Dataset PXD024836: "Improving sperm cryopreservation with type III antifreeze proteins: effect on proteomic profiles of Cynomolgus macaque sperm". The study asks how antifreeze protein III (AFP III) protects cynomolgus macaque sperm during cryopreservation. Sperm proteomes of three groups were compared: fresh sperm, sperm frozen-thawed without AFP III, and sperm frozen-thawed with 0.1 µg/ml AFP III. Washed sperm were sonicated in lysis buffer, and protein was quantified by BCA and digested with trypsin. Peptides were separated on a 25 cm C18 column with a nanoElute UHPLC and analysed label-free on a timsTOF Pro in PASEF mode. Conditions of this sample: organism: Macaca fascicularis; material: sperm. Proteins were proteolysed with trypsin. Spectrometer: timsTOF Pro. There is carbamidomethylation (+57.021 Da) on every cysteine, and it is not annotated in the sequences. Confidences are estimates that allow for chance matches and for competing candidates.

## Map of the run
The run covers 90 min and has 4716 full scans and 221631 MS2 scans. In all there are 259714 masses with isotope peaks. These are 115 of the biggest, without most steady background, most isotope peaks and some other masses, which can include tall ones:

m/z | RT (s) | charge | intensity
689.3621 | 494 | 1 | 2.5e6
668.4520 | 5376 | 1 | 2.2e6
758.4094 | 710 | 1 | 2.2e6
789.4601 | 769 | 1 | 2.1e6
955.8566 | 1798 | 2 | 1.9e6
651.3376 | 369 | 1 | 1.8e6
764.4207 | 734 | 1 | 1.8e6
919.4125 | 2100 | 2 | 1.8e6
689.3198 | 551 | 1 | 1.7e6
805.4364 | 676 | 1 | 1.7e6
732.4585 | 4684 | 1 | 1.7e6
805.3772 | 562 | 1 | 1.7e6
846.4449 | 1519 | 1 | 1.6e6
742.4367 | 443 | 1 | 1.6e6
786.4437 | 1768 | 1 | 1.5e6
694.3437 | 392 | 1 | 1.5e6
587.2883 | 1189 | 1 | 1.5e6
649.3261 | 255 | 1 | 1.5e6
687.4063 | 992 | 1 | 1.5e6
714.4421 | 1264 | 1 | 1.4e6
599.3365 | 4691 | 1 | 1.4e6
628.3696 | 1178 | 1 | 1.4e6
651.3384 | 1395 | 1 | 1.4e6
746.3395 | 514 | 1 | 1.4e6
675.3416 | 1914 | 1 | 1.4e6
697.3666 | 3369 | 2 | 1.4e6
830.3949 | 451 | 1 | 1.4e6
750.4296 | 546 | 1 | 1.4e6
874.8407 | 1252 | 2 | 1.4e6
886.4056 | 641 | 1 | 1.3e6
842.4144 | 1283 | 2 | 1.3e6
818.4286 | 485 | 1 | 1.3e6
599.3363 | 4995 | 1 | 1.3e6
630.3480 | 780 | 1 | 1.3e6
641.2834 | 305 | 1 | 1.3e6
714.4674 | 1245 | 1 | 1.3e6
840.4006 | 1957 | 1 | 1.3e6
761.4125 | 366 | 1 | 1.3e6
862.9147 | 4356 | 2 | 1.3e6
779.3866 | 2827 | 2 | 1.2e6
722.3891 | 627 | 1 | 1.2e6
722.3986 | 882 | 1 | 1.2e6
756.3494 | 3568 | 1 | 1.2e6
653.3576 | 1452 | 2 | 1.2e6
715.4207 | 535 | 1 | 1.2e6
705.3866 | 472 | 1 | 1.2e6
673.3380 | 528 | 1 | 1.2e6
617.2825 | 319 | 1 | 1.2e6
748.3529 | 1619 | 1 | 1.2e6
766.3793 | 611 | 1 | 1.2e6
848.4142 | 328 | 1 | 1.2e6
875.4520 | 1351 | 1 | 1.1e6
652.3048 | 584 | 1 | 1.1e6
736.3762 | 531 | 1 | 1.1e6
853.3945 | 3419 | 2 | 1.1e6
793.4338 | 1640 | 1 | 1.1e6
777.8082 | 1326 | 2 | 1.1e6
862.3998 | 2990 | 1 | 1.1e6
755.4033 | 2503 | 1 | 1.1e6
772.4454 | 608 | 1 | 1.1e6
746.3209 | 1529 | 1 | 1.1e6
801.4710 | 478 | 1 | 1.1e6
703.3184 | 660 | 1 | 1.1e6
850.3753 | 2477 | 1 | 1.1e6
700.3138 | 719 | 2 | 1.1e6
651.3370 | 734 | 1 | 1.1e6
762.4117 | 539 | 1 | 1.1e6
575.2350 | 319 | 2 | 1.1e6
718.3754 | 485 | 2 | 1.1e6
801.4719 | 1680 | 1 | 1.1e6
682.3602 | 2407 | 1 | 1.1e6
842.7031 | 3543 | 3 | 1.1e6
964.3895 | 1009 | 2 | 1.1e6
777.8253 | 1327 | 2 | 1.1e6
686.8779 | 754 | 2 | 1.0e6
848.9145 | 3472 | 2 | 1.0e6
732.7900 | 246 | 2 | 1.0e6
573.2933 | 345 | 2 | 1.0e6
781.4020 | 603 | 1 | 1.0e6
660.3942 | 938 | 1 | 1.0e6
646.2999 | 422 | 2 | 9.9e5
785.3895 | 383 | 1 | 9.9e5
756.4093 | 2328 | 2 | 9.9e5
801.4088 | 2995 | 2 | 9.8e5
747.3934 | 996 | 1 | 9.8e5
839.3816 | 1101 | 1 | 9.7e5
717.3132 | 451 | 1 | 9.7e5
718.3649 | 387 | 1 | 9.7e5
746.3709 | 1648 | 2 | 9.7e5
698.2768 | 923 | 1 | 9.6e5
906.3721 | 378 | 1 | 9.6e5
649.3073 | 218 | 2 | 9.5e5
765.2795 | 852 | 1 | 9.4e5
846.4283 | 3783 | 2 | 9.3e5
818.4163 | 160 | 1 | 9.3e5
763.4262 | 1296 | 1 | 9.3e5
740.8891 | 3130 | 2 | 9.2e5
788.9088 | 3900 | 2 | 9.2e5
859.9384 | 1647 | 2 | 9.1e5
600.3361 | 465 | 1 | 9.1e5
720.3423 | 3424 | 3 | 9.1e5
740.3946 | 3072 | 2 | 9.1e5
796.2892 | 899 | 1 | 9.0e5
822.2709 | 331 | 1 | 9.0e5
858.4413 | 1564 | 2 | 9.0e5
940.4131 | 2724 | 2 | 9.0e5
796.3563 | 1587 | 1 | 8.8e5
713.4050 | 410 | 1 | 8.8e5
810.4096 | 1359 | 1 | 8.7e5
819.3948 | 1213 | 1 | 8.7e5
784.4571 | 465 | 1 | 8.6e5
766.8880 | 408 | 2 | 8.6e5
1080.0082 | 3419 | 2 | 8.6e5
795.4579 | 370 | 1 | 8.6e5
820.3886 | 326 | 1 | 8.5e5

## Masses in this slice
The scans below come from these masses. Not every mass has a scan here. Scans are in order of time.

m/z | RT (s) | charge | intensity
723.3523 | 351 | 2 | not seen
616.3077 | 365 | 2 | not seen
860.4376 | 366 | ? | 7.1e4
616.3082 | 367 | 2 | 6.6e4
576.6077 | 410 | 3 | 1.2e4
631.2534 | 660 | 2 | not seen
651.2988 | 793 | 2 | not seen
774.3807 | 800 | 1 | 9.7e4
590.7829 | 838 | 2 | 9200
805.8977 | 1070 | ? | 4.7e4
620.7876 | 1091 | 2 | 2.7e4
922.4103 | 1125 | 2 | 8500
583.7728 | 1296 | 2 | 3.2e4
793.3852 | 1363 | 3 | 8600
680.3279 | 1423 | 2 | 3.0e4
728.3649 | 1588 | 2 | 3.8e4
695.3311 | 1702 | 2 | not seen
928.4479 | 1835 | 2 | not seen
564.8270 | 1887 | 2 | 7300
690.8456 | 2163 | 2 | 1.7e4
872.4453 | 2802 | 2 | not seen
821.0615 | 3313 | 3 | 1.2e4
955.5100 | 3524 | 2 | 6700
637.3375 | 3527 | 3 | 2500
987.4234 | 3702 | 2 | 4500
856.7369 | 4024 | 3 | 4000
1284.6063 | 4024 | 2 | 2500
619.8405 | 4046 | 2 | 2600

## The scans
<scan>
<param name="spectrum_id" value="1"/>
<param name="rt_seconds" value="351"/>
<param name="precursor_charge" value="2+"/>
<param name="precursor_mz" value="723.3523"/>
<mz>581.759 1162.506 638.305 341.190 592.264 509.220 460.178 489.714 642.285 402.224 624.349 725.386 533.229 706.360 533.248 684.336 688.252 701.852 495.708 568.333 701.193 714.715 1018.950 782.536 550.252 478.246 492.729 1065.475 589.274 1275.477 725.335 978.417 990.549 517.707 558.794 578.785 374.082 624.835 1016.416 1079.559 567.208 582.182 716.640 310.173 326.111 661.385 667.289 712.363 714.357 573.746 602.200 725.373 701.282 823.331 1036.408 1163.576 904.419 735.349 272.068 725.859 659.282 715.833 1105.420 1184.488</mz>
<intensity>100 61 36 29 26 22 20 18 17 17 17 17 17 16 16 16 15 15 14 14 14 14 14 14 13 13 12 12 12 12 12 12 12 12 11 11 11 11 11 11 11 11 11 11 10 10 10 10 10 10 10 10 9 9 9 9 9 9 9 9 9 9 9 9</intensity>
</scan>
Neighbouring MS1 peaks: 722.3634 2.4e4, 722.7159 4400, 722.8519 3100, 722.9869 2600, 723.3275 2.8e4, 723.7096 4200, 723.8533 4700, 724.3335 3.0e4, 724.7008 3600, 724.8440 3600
Fragment matches:
y(3)	341.190
y(4)	478.246
y(8) 2+	489.714
y(9) 2+	533.248
y(10) 2+	581.759
y(5)-H2O	589.274
y(11) 2+	638.305
precursor-H2O 2+	714.357
y(6)	735.349
y(8)	978.417
y(9)	1065.475
y(10)	1162.506
Call: VAIPSQDQEHGHK 0.99

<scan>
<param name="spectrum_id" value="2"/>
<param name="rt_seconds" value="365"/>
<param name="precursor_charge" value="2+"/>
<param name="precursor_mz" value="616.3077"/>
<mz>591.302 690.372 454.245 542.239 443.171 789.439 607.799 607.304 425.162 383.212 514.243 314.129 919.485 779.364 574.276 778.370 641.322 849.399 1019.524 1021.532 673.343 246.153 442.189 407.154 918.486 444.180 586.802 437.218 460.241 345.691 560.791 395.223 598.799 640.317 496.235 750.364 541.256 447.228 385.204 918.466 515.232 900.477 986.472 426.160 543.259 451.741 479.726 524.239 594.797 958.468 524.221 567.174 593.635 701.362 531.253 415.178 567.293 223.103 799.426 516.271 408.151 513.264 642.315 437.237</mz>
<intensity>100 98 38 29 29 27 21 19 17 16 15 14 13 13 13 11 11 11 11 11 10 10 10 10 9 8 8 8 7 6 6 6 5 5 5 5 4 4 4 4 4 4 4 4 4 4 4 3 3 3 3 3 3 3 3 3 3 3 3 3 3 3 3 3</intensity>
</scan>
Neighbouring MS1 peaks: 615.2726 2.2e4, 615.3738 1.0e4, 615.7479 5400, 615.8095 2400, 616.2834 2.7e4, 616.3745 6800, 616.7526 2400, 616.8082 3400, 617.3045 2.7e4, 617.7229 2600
Fragment matches:
y(2)	246.153
y(6) 2+	345.691
b(5)-H2O	524.239
y(5)-NH3	574.276
y(5)	591.302
precursor-H2O 2+	607.304
precursor-NH3 2+	607.799
b(6)	641.322
y(6)-NH3	673.343
y(6)	690.372
y(8)-H2O	900.477
y(8)	918.486
b(9)	986.472
Call: QGQDLVKGCAR 0.30 or anything else 0.70

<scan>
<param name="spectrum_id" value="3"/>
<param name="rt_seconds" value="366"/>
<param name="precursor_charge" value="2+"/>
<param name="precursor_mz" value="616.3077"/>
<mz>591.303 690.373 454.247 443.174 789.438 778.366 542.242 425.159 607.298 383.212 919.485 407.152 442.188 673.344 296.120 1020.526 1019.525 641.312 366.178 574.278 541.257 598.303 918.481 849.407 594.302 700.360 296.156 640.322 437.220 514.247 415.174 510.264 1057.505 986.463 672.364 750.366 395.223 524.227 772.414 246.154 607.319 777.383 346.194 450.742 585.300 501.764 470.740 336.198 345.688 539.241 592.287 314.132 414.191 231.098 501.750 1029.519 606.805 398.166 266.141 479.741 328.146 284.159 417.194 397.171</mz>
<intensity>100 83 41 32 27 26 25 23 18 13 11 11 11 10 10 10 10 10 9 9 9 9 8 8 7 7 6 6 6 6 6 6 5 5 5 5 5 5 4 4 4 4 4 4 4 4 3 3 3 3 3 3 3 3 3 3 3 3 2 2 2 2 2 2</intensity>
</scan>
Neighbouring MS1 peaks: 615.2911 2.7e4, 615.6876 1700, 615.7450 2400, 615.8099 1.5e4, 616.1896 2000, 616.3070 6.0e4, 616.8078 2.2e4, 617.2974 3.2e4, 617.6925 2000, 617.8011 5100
Fragment matches:
y(2)	246.154
y(5) 2+	296.156
y(6) 2+	345.688
y(8)-H2O 2+	450.742
y(5)-NH3	574.278
y(5)	591.303
precursor-H2O 2+	607.319
y(6)-NH3	673.344
y(6)	690.373
y(8)	918.481
b(9)	986.463
y(9)-NH3	1029.519
b(10)	1057.505
Call: QGQDLVKGCAR 0.95

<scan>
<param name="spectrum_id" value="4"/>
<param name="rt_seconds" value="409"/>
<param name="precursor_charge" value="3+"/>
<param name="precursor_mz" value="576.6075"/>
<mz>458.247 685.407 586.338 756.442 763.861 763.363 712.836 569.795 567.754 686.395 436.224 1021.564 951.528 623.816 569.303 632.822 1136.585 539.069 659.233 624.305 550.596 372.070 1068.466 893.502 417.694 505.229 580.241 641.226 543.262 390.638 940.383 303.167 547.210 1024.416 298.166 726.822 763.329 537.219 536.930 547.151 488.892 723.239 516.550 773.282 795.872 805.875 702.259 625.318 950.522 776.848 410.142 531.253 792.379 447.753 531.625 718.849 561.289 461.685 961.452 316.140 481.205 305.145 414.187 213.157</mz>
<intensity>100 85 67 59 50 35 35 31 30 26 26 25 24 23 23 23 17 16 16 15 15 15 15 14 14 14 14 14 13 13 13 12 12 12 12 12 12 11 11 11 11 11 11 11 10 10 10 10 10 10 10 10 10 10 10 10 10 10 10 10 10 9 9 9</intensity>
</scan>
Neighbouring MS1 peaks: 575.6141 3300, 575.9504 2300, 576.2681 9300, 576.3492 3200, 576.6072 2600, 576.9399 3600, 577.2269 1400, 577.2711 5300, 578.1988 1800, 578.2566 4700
Fragment matches:
y(3)	458.247
y(4)	586.338
y(11)-H2O 2+	623.816
y(11)-NH3 2+	624.305
y(11) 2+	632.822
y(5)	685.407
y(12) 2+	712.836
y(6)	756.442
y(13) 2+	763.363
y(13) 2+ iso1	763.861
y(7)	893.502
y(8)	950.522
y(9)	1021.564
y(10)	1136.585
Call: TTTCQDAGHAVKPWR 0.99

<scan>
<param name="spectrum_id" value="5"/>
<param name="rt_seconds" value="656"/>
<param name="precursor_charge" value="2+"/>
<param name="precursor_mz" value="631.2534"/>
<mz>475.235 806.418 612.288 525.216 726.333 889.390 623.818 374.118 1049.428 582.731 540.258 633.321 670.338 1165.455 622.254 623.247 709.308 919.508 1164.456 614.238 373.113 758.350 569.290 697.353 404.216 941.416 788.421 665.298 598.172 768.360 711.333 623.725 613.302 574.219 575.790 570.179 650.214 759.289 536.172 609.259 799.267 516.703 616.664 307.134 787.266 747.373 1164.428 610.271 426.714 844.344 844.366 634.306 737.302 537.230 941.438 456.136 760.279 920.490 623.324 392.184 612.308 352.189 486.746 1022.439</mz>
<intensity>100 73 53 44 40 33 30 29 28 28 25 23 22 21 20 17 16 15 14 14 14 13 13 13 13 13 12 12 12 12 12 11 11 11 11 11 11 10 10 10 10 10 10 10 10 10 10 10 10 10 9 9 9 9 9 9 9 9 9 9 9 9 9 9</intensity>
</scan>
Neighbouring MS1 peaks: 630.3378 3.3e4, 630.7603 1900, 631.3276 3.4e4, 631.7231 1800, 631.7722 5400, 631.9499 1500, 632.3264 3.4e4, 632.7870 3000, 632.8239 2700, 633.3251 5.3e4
Fragment matches:
b(3)	373.113
y(3)	475.235
y(7)-NH3 2+	516.703
y(7) 2+	525.216
b(4)	536.172
y(8)-NH3 2+	574.219
y(8) 2+	582.731
y(4)	612.288
precursor-H2O 2+	622.254
b(5)	650.214
y(5)-NH3	709.308
y(5)	726.333
b(6)	787.266
y(6)	889.390
y(7)	1049.428
y(8)	1164.456
y(8) iso1	1165.455
Call: PDCYNHHYR 0.99

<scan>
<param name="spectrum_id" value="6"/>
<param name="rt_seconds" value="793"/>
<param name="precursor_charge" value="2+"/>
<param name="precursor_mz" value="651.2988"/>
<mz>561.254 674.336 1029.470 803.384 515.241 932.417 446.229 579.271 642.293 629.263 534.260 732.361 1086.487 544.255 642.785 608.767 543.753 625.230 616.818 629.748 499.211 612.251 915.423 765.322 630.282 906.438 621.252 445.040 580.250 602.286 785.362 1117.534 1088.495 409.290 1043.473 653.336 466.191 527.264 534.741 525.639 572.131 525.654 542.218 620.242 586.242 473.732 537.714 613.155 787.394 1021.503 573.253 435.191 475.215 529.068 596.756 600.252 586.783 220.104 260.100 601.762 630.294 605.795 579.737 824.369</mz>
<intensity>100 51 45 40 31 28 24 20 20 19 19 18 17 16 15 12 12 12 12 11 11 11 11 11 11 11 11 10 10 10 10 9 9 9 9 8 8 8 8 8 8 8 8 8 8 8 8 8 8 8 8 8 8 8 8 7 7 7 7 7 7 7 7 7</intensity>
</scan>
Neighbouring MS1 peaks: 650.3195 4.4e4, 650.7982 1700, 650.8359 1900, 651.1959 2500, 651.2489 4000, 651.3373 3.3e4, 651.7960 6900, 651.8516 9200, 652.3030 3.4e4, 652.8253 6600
Fragment matches:
y(4)	446.229
b(6)	499.211
y(9) 2+	515.241
y(10)-H2O 2+	534.741
y(10) 2+	543.753
y(10) 2+ iso1	544.255
y(5)	561.254
y(11) 2+	579.271
precursor-H2O 2+	642.293
precursor-NH3 2+	642.785
y(6)	674.336
y(7)-H2O	785.362
y(7)	803.384
y(8)	932.417
y(9)	1029.470
y(10)	1086.487
Call: SGAGPEELDAEAR 0.99

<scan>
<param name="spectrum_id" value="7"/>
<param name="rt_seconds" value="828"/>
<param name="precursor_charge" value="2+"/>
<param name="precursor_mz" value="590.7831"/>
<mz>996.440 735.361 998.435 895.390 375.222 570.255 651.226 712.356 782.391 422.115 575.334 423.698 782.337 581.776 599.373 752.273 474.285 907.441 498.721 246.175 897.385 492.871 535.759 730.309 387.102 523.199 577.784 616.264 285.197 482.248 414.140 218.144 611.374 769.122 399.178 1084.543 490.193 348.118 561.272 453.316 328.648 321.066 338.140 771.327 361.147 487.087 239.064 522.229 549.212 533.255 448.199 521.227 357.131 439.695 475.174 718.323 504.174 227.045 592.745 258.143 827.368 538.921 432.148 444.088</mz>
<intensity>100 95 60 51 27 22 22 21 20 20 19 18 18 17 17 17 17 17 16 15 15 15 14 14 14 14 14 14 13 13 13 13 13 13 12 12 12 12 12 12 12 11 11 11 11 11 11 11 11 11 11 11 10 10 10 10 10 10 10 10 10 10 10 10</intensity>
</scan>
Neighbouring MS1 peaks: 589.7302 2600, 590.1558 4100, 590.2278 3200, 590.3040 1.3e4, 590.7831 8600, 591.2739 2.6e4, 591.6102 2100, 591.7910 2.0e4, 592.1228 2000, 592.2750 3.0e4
Fragment matches:
y(2)	246.175
CTV internal	361.147
y(3)	375.222
y(7) 2+	448.199
y(4)	474.285
CTVE internal	490.193
y(8) 2+	498.721
y(5)	575.334
precursor-H2O 2+	581.776
y(6)	735.361
y(7)	895.390
y(8)	996.440
Call: ALTCCTVEVK 0.99

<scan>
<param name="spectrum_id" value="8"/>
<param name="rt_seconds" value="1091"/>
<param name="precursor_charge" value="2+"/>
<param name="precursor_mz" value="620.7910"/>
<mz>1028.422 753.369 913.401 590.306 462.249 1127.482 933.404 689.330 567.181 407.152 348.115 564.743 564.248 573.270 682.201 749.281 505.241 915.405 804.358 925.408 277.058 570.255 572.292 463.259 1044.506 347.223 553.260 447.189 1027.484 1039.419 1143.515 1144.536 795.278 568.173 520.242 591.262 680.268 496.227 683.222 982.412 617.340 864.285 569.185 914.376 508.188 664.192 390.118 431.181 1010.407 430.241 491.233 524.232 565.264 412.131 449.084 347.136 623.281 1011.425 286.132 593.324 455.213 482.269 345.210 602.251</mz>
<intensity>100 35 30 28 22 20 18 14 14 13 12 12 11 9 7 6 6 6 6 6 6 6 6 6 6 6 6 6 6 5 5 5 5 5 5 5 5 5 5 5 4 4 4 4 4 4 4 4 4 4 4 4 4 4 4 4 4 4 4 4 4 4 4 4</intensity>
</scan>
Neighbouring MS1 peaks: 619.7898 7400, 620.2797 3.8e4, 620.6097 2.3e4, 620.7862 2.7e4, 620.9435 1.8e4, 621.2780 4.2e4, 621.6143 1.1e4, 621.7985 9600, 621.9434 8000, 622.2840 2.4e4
Fragment matches:
y(3)	347.223
YQD internal	407.152
y(4)	462.249
y(9) 2+	564.248
DCYQ internal	567.181
y(5)-H2O	572.292
y(5)	590.306
y(6)	753.369
y(7)	913.401
y(8)-H2O	1010.407
y(8)	1028.422
y(9)	1127.482
Call: LVDCYQDISK 0.99

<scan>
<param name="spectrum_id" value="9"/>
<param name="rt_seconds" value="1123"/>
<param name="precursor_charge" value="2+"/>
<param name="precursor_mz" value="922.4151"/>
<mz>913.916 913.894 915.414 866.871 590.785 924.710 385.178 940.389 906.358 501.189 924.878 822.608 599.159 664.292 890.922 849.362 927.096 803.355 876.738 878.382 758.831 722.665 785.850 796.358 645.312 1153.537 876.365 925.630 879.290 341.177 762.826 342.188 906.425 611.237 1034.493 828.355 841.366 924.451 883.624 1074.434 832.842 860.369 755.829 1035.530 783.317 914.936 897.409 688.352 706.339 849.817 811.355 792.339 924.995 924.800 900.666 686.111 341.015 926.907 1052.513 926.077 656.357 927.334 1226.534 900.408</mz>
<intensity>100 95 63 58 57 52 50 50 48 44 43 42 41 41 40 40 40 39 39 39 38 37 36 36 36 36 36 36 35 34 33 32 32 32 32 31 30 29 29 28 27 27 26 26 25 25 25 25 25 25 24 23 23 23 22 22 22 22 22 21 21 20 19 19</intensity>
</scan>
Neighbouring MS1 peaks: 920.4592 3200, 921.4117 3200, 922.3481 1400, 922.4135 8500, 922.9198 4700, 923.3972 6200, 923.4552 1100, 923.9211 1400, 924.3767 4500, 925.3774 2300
Fragment matches: -
Call: no peptide assigned

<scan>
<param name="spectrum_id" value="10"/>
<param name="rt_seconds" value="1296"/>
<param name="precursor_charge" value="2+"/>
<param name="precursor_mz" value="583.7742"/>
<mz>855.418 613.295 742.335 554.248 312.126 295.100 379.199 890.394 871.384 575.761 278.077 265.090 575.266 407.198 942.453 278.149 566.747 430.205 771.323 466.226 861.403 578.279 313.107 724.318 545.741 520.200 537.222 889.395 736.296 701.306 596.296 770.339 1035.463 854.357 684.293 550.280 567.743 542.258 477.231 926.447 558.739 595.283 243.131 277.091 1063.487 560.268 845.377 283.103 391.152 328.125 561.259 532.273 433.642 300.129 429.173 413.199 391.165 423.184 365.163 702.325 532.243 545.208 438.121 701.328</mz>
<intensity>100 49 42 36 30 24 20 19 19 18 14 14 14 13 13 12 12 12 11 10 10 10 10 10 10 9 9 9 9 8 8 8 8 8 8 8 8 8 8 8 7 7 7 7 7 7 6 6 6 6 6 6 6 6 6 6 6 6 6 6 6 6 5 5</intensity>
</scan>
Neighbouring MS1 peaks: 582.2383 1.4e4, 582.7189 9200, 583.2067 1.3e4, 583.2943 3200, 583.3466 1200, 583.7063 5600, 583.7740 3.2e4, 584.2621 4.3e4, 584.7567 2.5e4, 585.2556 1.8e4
Fragment matches: -
Call: unknown

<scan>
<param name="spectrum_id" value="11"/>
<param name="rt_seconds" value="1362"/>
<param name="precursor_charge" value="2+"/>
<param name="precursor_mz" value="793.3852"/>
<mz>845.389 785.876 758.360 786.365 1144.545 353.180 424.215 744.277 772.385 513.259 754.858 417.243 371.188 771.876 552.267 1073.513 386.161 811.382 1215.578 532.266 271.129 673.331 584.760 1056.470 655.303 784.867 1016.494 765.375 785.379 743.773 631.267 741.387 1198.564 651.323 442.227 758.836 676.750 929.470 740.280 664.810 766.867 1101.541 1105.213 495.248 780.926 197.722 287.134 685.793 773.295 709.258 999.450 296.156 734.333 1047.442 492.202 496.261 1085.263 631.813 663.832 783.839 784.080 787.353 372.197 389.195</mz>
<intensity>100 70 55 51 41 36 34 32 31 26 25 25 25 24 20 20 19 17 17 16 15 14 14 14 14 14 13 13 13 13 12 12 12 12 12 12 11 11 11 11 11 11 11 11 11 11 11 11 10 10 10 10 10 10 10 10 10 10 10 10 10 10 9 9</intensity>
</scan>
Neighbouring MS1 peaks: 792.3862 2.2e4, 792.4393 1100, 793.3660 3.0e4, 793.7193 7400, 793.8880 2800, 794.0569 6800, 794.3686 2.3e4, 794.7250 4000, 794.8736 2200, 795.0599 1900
Fragment matches:
y(2)-NH3	287.134
b(3)-H2O	353.180
b(3)	371.188
y(3)	417.243
b(4)-H2O	424.215
b(4)	442.227
b(5)-H2O	495.248
b(5)	513.259
y(4)	532.266
b(6)-H2O	552.267
b(7)	741.387
y(6)	758.360
precursor-NH3 2+	784.867
b(8)-NH3	811.382
y(7)	845.389
y(8)-NH3	999.450
y(8)	1016.494
y(9)-NH3	1056.470
y(9)	1073.513
y(10)	1144.545
y(11)-NH3	1198.564
y(11)	1215.578
Call: ELQAAGK(carb)SPEDLER 0.90

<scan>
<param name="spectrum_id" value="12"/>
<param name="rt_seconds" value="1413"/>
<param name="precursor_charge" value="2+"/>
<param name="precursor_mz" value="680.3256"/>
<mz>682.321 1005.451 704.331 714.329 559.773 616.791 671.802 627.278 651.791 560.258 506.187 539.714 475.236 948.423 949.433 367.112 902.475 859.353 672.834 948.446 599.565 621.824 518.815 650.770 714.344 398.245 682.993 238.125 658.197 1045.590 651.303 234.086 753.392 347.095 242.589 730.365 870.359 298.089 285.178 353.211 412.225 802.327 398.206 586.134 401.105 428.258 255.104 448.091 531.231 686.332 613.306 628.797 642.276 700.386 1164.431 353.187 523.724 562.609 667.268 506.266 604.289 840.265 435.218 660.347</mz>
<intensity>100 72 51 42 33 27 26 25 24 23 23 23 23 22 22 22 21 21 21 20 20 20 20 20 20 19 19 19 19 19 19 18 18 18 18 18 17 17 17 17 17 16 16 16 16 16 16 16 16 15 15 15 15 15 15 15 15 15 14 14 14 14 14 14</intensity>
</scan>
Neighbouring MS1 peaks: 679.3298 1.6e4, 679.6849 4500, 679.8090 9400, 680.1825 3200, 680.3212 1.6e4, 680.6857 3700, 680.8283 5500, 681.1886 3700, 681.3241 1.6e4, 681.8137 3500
Fragment matches: -
Call: unidentified

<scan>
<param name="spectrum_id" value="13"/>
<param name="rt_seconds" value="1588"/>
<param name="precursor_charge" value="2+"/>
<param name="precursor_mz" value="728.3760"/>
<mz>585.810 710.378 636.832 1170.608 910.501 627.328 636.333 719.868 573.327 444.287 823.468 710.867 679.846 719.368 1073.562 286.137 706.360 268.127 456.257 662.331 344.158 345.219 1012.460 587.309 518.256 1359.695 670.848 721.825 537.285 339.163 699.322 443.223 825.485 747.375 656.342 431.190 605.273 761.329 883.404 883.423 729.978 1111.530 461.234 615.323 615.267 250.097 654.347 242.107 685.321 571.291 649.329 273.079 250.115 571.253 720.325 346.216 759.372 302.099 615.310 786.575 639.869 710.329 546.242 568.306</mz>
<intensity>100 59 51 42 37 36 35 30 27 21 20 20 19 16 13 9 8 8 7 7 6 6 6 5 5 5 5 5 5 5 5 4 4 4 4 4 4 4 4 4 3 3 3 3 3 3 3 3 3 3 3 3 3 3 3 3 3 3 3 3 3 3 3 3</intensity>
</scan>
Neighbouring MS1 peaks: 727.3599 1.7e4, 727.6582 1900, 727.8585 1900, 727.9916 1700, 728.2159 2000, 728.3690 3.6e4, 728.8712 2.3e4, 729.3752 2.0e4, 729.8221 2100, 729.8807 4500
Fragment matches:
b(3)-H2O	268.127
b(3)	286.137
y(3)	345.219
y(4)	444.287
PYSL internal	461.234
a(5)	518.256
y(9) 2+	537.285
b(5)	546.242
y(5)	573.327
y(10) 2+	585.810
b(6)-H2O	615.267
y(11)-H2O 2+	627.328
y(11) 2+	636.333
y(11) 2+ iso1	636.832
y(12)-H2O 2+	670.848
y(12) 2+	679.846
y(6)	710.378
precursor-H2O 2+	719.368
precursor-NH3 2+	719.868
y(7)	823.468
b(8)	883.423
y(8)	910.501
b(9)	1012.460
y(9)	1073.562
b(10)	1111.530
y(10)	1170.608
Call: PSTPYSLHEVAVR 0.99

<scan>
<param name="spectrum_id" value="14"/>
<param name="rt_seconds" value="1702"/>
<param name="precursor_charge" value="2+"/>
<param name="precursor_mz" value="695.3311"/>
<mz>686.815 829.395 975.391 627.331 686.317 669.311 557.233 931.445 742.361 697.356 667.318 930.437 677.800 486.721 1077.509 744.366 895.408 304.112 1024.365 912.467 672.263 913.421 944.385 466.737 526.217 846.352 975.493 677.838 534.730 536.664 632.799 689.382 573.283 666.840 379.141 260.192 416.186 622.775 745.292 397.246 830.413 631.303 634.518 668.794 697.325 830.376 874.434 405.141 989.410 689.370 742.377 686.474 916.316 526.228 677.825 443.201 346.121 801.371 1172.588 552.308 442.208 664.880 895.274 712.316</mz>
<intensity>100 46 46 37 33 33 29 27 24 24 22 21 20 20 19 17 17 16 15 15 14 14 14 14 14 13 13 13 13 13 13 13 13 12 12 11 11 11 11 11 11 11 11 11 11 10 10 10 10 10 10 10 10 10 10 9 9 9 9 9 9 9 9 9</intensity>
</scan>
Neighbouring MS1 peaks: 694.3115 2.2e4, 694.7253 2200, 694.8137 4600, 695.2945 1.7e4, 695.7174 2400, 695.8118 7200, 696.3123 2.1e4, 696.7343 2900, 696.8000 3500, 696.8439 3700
Fragment matches:
y(2)	260.192
TSD internal	304.112
DTE internal	346.121
y(3)	397.246
b(4)-H2O	442.208
b(4)-NH3	443.201
b(10)-NH3 2+	557.233
y(11)-NH3 2+	622.775
y(5)	627.331
y(11) 2+	631.303
precursor-H2O 2+	686.317
precursor-NH3 2+	686.815
y(6)	742.377
b(7)-H2O	745.292
y(7)	829.395
b(8)-H2O	846.352
y(8)-NH3	913.421
y(8)	930.437
b(9)-H2O	975.391
y(9)	1077.509
Call: QPSFTSDTEHLK 0.99

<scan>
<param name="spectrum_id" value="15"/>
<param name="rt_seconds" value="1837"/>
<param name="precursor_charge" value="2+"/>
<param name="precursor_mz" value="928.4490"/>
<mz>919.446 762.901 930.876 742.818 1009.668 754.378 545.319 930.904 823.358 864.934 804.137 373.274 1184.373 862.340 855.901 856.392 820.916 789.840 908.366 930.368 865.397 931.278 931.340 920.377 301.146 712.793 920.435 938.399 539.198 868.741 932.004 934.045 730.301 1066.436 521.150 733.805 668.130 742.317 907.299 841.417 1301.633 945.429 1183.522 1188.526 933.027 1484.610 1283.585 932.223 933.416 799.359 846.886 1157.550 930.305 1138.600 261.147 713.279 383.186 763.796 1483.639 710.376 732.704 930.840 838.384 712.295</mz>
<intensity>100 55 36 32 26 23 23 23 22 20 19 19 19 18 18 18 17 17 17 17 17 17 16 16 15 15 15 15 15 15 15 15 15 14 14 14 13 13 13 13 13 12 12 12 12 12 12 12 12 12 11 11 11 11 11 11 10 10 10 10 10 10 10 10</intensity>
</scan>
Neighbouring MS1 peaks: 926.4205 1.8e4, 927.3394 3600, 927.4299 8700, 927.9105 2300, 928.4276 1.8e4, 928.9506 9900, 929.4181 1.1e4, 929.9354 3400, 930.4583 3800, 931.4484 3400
Fragment matches:
y(3)	373.274
y(5)	545.319
b(6)-H2O	712.295
b(6)-NH3	713.279
b(6)	730.301
b(13)-NH3 2+	733.805
b(13) 2+	742.317
y(13)-NH3 2+	754.378
y(13) 2+	762.901
b(14)-H2O 2+	789.840
b(15)-NH3 2+	846.886
precursor-H2O 2+	919.446
b(8)-NH3	938.399
b(9)-H2O	1066.436
b(10)	1183.522
b(13)	1483.639
Call: ESDNQRPQEVQGDLLK 0.75 or anything else 0.25

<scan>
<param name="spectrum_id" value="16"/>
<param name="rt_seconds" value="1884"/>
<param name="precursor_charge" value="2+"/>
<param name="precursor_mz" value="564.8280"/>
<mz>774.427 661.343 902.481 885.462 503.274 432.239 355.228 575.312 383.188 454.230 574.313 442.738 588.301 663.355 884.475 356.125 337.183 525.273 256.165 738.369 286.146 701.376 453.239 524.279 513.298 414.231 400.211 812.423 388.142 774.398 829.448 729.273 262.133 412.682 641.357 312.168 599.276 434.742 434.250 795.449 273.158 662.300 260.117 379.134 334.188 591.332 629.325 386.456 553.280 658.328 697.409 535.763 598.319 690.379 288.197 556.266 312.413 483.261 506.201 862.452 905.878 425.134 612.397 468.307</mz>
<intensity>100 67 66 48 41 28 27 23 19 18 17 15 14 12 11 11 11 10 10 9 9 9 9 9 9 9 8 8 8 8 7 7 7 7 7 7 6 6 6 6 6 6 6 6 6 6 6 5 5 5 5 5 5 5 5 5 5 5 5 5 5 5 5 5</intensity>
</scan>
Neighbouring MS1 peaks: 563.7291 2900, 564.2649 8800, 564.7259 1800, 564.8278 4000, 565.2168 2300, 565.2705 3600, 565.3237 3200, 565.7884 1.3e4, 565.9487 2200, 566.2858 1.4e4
Fragment matches:
y(2)	262.133
b(3)	355.228
QLSA internal	400.211
y(4)-H2O	414.231
y(4)	432.239
y(9)-H2O 2+	442.738
b(4)	468.307
y(5)	503.274
y(6)	574.313
y(7)	661.343
b(7)	697.409
y(8)	774.427
y(9)-H2O	884.475
y(9)-NH3	885.462
y(9)	902.481
Call: LLQLSAAAVDK 0.99

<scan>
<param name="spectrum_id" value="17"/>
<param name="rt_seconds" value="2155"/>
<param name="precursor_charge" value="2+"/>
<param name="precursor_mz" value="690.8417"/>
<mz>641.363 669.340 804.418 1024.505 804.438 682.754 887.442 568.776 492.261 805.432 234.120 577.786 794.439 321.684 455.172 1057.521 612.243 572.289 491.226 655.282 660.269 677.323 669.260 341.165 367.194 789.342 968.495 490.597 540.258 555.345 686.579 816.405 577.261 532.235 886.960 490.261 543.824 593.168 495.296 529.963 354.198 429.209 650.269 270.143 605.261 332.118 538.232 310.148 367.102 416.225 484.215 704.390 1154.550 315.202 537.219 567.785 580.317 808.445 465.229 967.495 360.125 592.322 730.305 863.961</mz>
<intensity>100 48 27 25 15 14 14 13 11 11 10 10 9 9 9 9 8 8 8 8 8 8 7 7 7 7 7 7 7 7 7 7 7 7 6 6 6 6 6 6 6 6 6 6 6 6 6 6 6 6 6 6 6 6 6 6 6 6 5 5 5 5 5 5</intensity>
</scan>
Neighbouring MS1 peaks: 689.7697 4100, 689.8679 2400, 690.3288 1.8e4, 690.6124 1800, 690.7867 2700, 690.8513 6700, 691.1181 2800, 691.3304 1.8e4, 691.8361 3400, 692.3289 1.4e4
Fragment matches:
b(5)	577.261
y(6)	641.363
y(7)	804.438
y(8)	967.495
y(9)	1024.505
Call: DLQGYYPGQLAR 0.90

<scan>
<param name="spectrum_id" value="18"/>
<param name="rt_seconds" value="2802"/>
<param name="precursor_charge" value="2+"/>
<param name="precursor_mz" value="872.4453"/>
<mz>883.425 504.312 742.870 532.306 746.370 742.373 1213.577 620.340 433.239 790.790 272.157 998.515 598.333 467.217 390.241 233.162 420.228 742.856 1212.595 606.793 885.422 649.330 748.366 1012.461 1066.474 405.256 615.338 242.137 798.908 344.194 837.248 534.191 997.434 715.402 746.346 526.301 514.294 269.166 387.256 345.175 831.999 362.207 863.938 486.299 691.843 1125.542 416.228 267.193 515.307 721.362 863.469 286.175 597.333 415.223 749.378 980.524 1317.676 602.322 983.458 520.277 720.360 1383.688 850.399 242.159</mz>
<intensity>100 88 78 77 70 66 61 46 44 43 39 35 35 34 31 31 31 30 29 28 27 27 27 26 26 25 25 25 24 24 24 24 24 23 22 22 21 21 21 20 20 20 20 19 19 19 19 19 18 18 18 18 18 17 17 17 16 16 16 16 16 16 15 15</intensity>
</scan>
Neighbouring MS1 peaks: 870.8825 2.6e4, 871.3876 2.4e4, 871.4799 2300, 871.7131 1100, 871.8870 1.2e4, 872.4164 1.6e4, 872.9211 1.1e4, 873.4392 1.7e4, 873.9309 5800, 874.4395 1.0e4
Fragment matches:
a(2)	233.162
TAV internal	272.157
LTA internal	286.175
b(3)-H2O	344.194
b(3)	362.207
b(4)-H2O	415.223
b(4)	433.239
SLEH internal	467.217
a(5)	504.312
b(5)-H2O	514.294
y(4)	520.277
b(5)	532.306
y(10) 2+	606.793
y(5)	649.330
y(12) 2+	691.843
y(13) 2+	742.373
y(13) 2+ iso1	742.870
y(6)	746.370
y(14) 2+	798.908
precursor-NH3 2+	863.938
y(7)	883.425
b(9)-H2O	980.524
b(9)	998.515
y(8)	1012.461
y(9)	1125.542
y(10)	1212.595
Call: FLTAVSLEHPEMLEK 0.99

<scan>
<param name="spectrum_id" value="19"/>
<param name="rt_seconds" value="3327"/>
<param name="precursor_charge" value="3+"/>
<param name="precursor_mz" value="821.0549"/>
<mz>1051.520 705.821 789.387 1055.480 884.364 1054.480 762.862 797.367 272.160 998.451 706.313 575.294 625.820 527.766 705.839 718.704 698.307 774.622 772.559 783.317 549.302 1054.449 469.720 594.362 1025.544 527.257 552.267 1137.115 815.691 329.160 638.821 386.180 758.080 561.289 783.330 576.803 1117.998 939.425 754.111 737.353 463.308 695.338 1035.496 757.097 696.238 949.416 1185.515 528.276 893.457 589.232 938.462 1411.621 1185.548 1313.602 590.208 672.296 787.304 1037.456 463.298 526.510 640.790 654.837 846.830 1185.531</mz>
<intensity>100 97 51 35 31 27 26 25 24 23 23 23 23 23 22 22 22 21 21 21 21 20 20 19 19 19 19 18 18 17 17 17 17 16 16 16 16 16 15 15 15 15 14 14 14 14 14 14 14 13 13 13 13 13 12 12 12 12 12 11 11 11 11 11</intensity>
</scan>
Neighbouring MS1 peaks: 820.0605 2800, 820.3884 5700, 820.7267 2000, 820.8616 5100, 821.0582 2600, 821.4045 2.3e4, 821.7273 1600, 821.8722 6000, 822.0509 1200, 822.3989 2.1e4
Fragment matches:
GIT internal	272.160
b(4)	463.298
b(8) 2+	469.720
b(11) 2+	638.821
b(12)-H2O 2+	695.338
y(12) 2+	705.821
y(6)	783.330
b(14) 2+	789.387
y(7)	884.364
b(8)	938.462
y(9)-NH3	1037.456
b(9)	1051.520
y(9)	1054.480
y(9) iso1	1055.480
y(19) 2+	1117.998
y(10)	1185.531
y(11)	1313.602
Call: LIHVNCSNLPQMGITNFEDMK 0.90

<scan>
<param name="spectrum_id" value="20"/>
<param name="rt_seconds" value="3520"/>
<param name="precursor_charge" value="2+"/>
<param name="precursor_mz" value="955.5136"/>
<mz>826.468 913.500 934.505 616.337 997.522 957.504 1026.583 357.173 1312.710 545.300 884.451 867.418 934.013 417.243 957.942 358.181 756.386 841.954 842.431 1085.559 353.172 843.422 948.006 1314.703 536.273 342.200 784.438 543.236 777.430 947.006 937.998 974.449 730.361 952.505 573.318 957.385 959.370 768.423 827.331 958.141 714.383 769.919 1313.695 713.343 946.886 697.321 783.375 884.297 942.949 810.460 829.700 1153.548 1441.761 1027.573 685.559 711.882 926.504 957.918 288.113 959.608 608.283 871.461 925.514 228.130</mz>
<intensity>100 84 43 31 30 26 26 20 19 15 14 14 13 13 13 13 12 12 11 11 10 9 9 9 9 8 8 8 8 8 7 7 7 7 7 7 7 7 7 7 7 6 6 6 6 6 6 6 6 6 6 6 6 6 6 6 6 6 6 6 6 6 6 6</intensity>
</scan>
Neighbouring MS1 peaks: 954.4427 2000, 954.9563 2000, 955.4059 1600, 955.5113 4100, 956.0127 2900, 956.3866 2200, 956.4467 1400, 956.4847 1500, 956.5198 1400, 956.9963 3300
Fragment matches:
b(2)	228.130
b(3)	357.173
y(3)	417.243
y(4)	545.300
y(5)	616.337
y(12)-H2O 2+	711.882
b(6)	713.343
y(13)-H2O 2+	768.423
y(13) 2+	777.430
y(7)	826.468
y(14) 2+	841.954
b(7)-NH3	867.418
b(7)	884.451
y(8)	913.500
precursor-NH3 2+	947.006
b(8)	997.522
y(9)	1026.583
y(11)	1312.710
Call: VQELQDK(carb)LSPLAQELR 0.90

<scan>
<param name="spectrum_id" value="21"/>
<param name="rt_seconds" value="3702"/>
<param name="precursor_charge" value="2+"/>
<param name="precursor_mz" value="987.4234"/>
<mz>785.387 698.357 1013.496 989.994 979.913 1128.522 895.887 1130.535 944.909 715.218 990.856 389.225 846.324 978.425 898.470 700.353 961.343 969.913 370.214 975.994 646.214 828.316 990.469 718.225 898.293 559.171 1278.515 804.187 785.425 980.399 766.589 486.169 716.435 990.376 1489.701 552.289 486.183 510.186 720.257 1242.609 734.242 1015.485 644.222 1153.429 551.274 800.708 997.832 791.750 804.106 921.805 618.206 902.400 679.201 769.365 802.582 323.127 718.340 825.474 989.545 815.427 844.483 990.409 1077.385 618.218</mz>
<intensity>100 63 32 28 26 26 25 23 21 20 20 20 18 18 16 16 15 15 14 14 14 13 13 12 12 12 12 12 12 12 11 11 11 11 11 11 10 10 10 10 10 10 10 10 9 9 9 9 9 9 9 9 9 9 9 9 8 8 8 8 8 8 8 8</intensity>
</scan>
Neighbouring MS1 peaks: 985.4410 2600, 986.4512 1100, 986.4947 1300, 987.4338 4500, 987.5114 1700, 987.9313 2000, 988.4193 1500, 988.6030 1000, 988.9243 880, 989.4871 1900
Fragment matches:
y(3)-H2O	370.214
b(5)	486.183
a(6)	618.218
b(6)	646.214
y(5)	698.357
y(6)	785.387
b(8)-H2O	828.316
b(8)	846.324
y(7)	898.470
b(9)	961.343
precursor-H2O 2+	978.425
y(8)	1013.496
y(9)	1128.522
Call: SPDGECSIDDLSFYVNR 0.90

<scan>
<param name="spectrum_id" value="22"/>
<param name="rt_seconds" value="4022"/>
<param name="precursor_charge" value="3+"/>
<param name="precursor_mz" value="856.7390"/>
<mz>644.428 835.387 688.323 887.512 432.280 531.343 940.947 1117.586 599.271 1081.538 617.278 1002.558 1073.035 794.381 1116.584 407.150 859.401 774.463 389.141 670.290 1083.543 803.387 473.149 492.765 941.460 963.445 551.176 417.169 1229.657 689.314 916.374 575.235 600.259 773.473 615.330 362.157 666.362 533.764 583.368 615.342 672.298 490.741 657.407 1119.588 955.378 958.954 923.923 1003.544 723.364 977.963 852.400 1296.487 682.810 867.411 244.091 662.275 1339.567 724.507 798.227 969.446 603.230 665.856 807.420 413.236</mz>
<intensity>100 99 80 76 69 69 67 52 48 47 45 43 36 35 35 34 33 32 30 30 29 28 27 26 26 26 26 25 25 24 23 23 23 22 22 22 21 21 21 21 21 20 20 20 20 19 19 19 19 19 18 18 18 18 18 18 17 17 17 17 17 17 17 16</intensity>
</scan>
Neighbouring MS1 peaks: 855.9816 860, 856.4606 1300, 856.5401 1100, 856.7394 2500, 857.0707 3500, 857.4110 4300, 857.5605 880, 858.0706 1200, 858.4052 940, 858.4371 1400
Fragment matches:
b(2)	244.091
b(3)-H2O	389.141
b(3)	407.150
EIVA internal	413.236
y(4)	432.280
y(9)-NH3 2+	492.765
y(5)	531.343
b(5)-H2O	599.271
b(5)-NH3	600.259
y(11) 2+	615.342
b(5)	617.278
y(6)	644.428
y(12) 2+	665.856
y(12) 2+ iso1	666.362
b(6)	688.323
y(13) 2+	723.364
y(7)	773.473
y(14)-H2O 2+	794.381
y(14) 2+	803.387
b(7)	835.387
y(15) 2+	867.411
y(8)	887.512
y(16) 2+	940.947
b(8)	963.445
y(19)-NH3 2+	1073.035
y(19) 2+	1081.538
y(10)	1116.584
y(11)	1229.657
b(11)	1339.567
Call: ENYPLAFQCDTLDNNEIVATIK 0.99

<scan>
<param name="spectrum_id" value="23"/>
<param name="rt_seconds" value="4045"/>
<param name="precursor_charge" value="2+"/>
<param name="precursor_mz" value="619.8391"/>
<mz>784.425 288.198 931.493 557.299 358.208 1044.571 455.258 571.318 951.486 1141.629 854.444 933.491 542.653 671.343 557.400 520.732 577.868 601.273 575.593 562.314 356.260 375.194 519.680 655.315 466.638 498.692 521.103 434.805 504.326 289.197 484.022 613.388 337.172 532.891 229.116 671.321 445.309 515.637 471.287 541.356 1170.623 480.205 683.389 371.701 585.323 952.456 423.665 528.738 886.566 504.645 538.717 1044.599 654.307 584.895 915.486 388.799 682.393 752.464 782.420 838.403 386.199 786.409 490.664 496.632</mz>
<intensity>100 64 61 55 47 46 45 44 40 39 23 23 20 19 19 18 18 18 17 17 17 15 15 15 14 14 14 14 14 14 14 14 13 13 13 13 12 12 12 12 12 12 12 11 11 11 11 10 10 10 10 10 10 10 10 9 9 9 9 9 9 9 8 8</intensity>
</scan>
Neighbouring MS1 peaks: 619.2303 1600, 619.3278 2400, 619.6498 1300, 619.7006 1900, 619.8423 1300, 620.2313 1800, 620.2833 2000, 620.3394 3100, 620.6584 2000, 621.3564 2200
Fragment matches:
DL internal	229.116
y(2)	288.198
PLF internal	358.208
y(3)-NH3	386.199
b(4)	455.258
y(5)	557.299
y(10)-H2O 2+	562.314
y(10) 2+	571.318
y(6)	671.343
b(6)	682.393
y(7)	784.425
y(8)	931.493
b(9)	951.486
y(9)	1044.571
y(10)	1141.629
Call: PPLFLNPGDLR 0.99

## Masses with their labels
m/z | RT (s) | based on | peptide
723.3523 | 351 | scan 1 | VAIPSQDQEHGHK
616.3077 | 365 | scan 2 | QGQDLVKGCAR (only a guess)
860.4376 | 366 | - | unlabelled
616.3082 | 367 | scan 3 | QGQDLVKGCAR
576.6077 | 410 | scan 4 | TTTCQDAGHAVKPWR
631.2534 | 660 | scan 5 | PDCYNHHYR
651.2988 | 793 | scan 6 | SGAGPEELDAEAR
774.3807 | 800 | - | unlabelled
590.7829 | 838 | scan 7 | ALTCCTVEVK
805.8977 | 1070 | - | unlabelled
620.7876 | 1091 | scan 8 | LVDCYQDISK
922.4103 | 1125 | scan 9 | unlabelled
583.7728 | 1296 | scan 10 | unlabelled
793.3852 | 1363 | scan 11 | ELQAAGK(carb)SPEDLER
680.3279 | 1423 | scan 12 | unlabelled
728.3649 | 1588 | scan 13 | PSTPYSLHEVAVR
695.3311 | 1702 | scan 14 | QPSFTSDTEHLK
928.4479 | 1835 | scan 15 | ESDNQRPQEVQGDLLK (uncertain)
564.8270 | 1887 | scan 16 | LLQLSAAAVDK
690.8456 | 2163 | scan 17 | DLQGYYPGQLAR
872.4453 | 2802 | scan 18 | FLTAVSLEHPEMLEK
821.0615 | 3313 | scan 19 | LIHVNCSNLPQMGITNFEDMK
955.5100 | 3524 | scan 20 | VQELQDK(carb)LSPLAQELR
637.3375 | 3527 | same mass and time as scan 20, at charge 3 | VQELQDK(carb)LSPLAQELR
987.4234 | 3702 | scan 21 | SPDGECSIDDLSFYVNR
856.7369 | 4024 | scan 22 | ENYPLAFQCDTLDNNEIVATIK
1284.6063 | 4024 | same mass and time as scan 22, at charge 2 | ENYPLAFQCDTLDNNEIVATIK
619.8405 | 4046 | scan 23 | PPLFLNPGDLR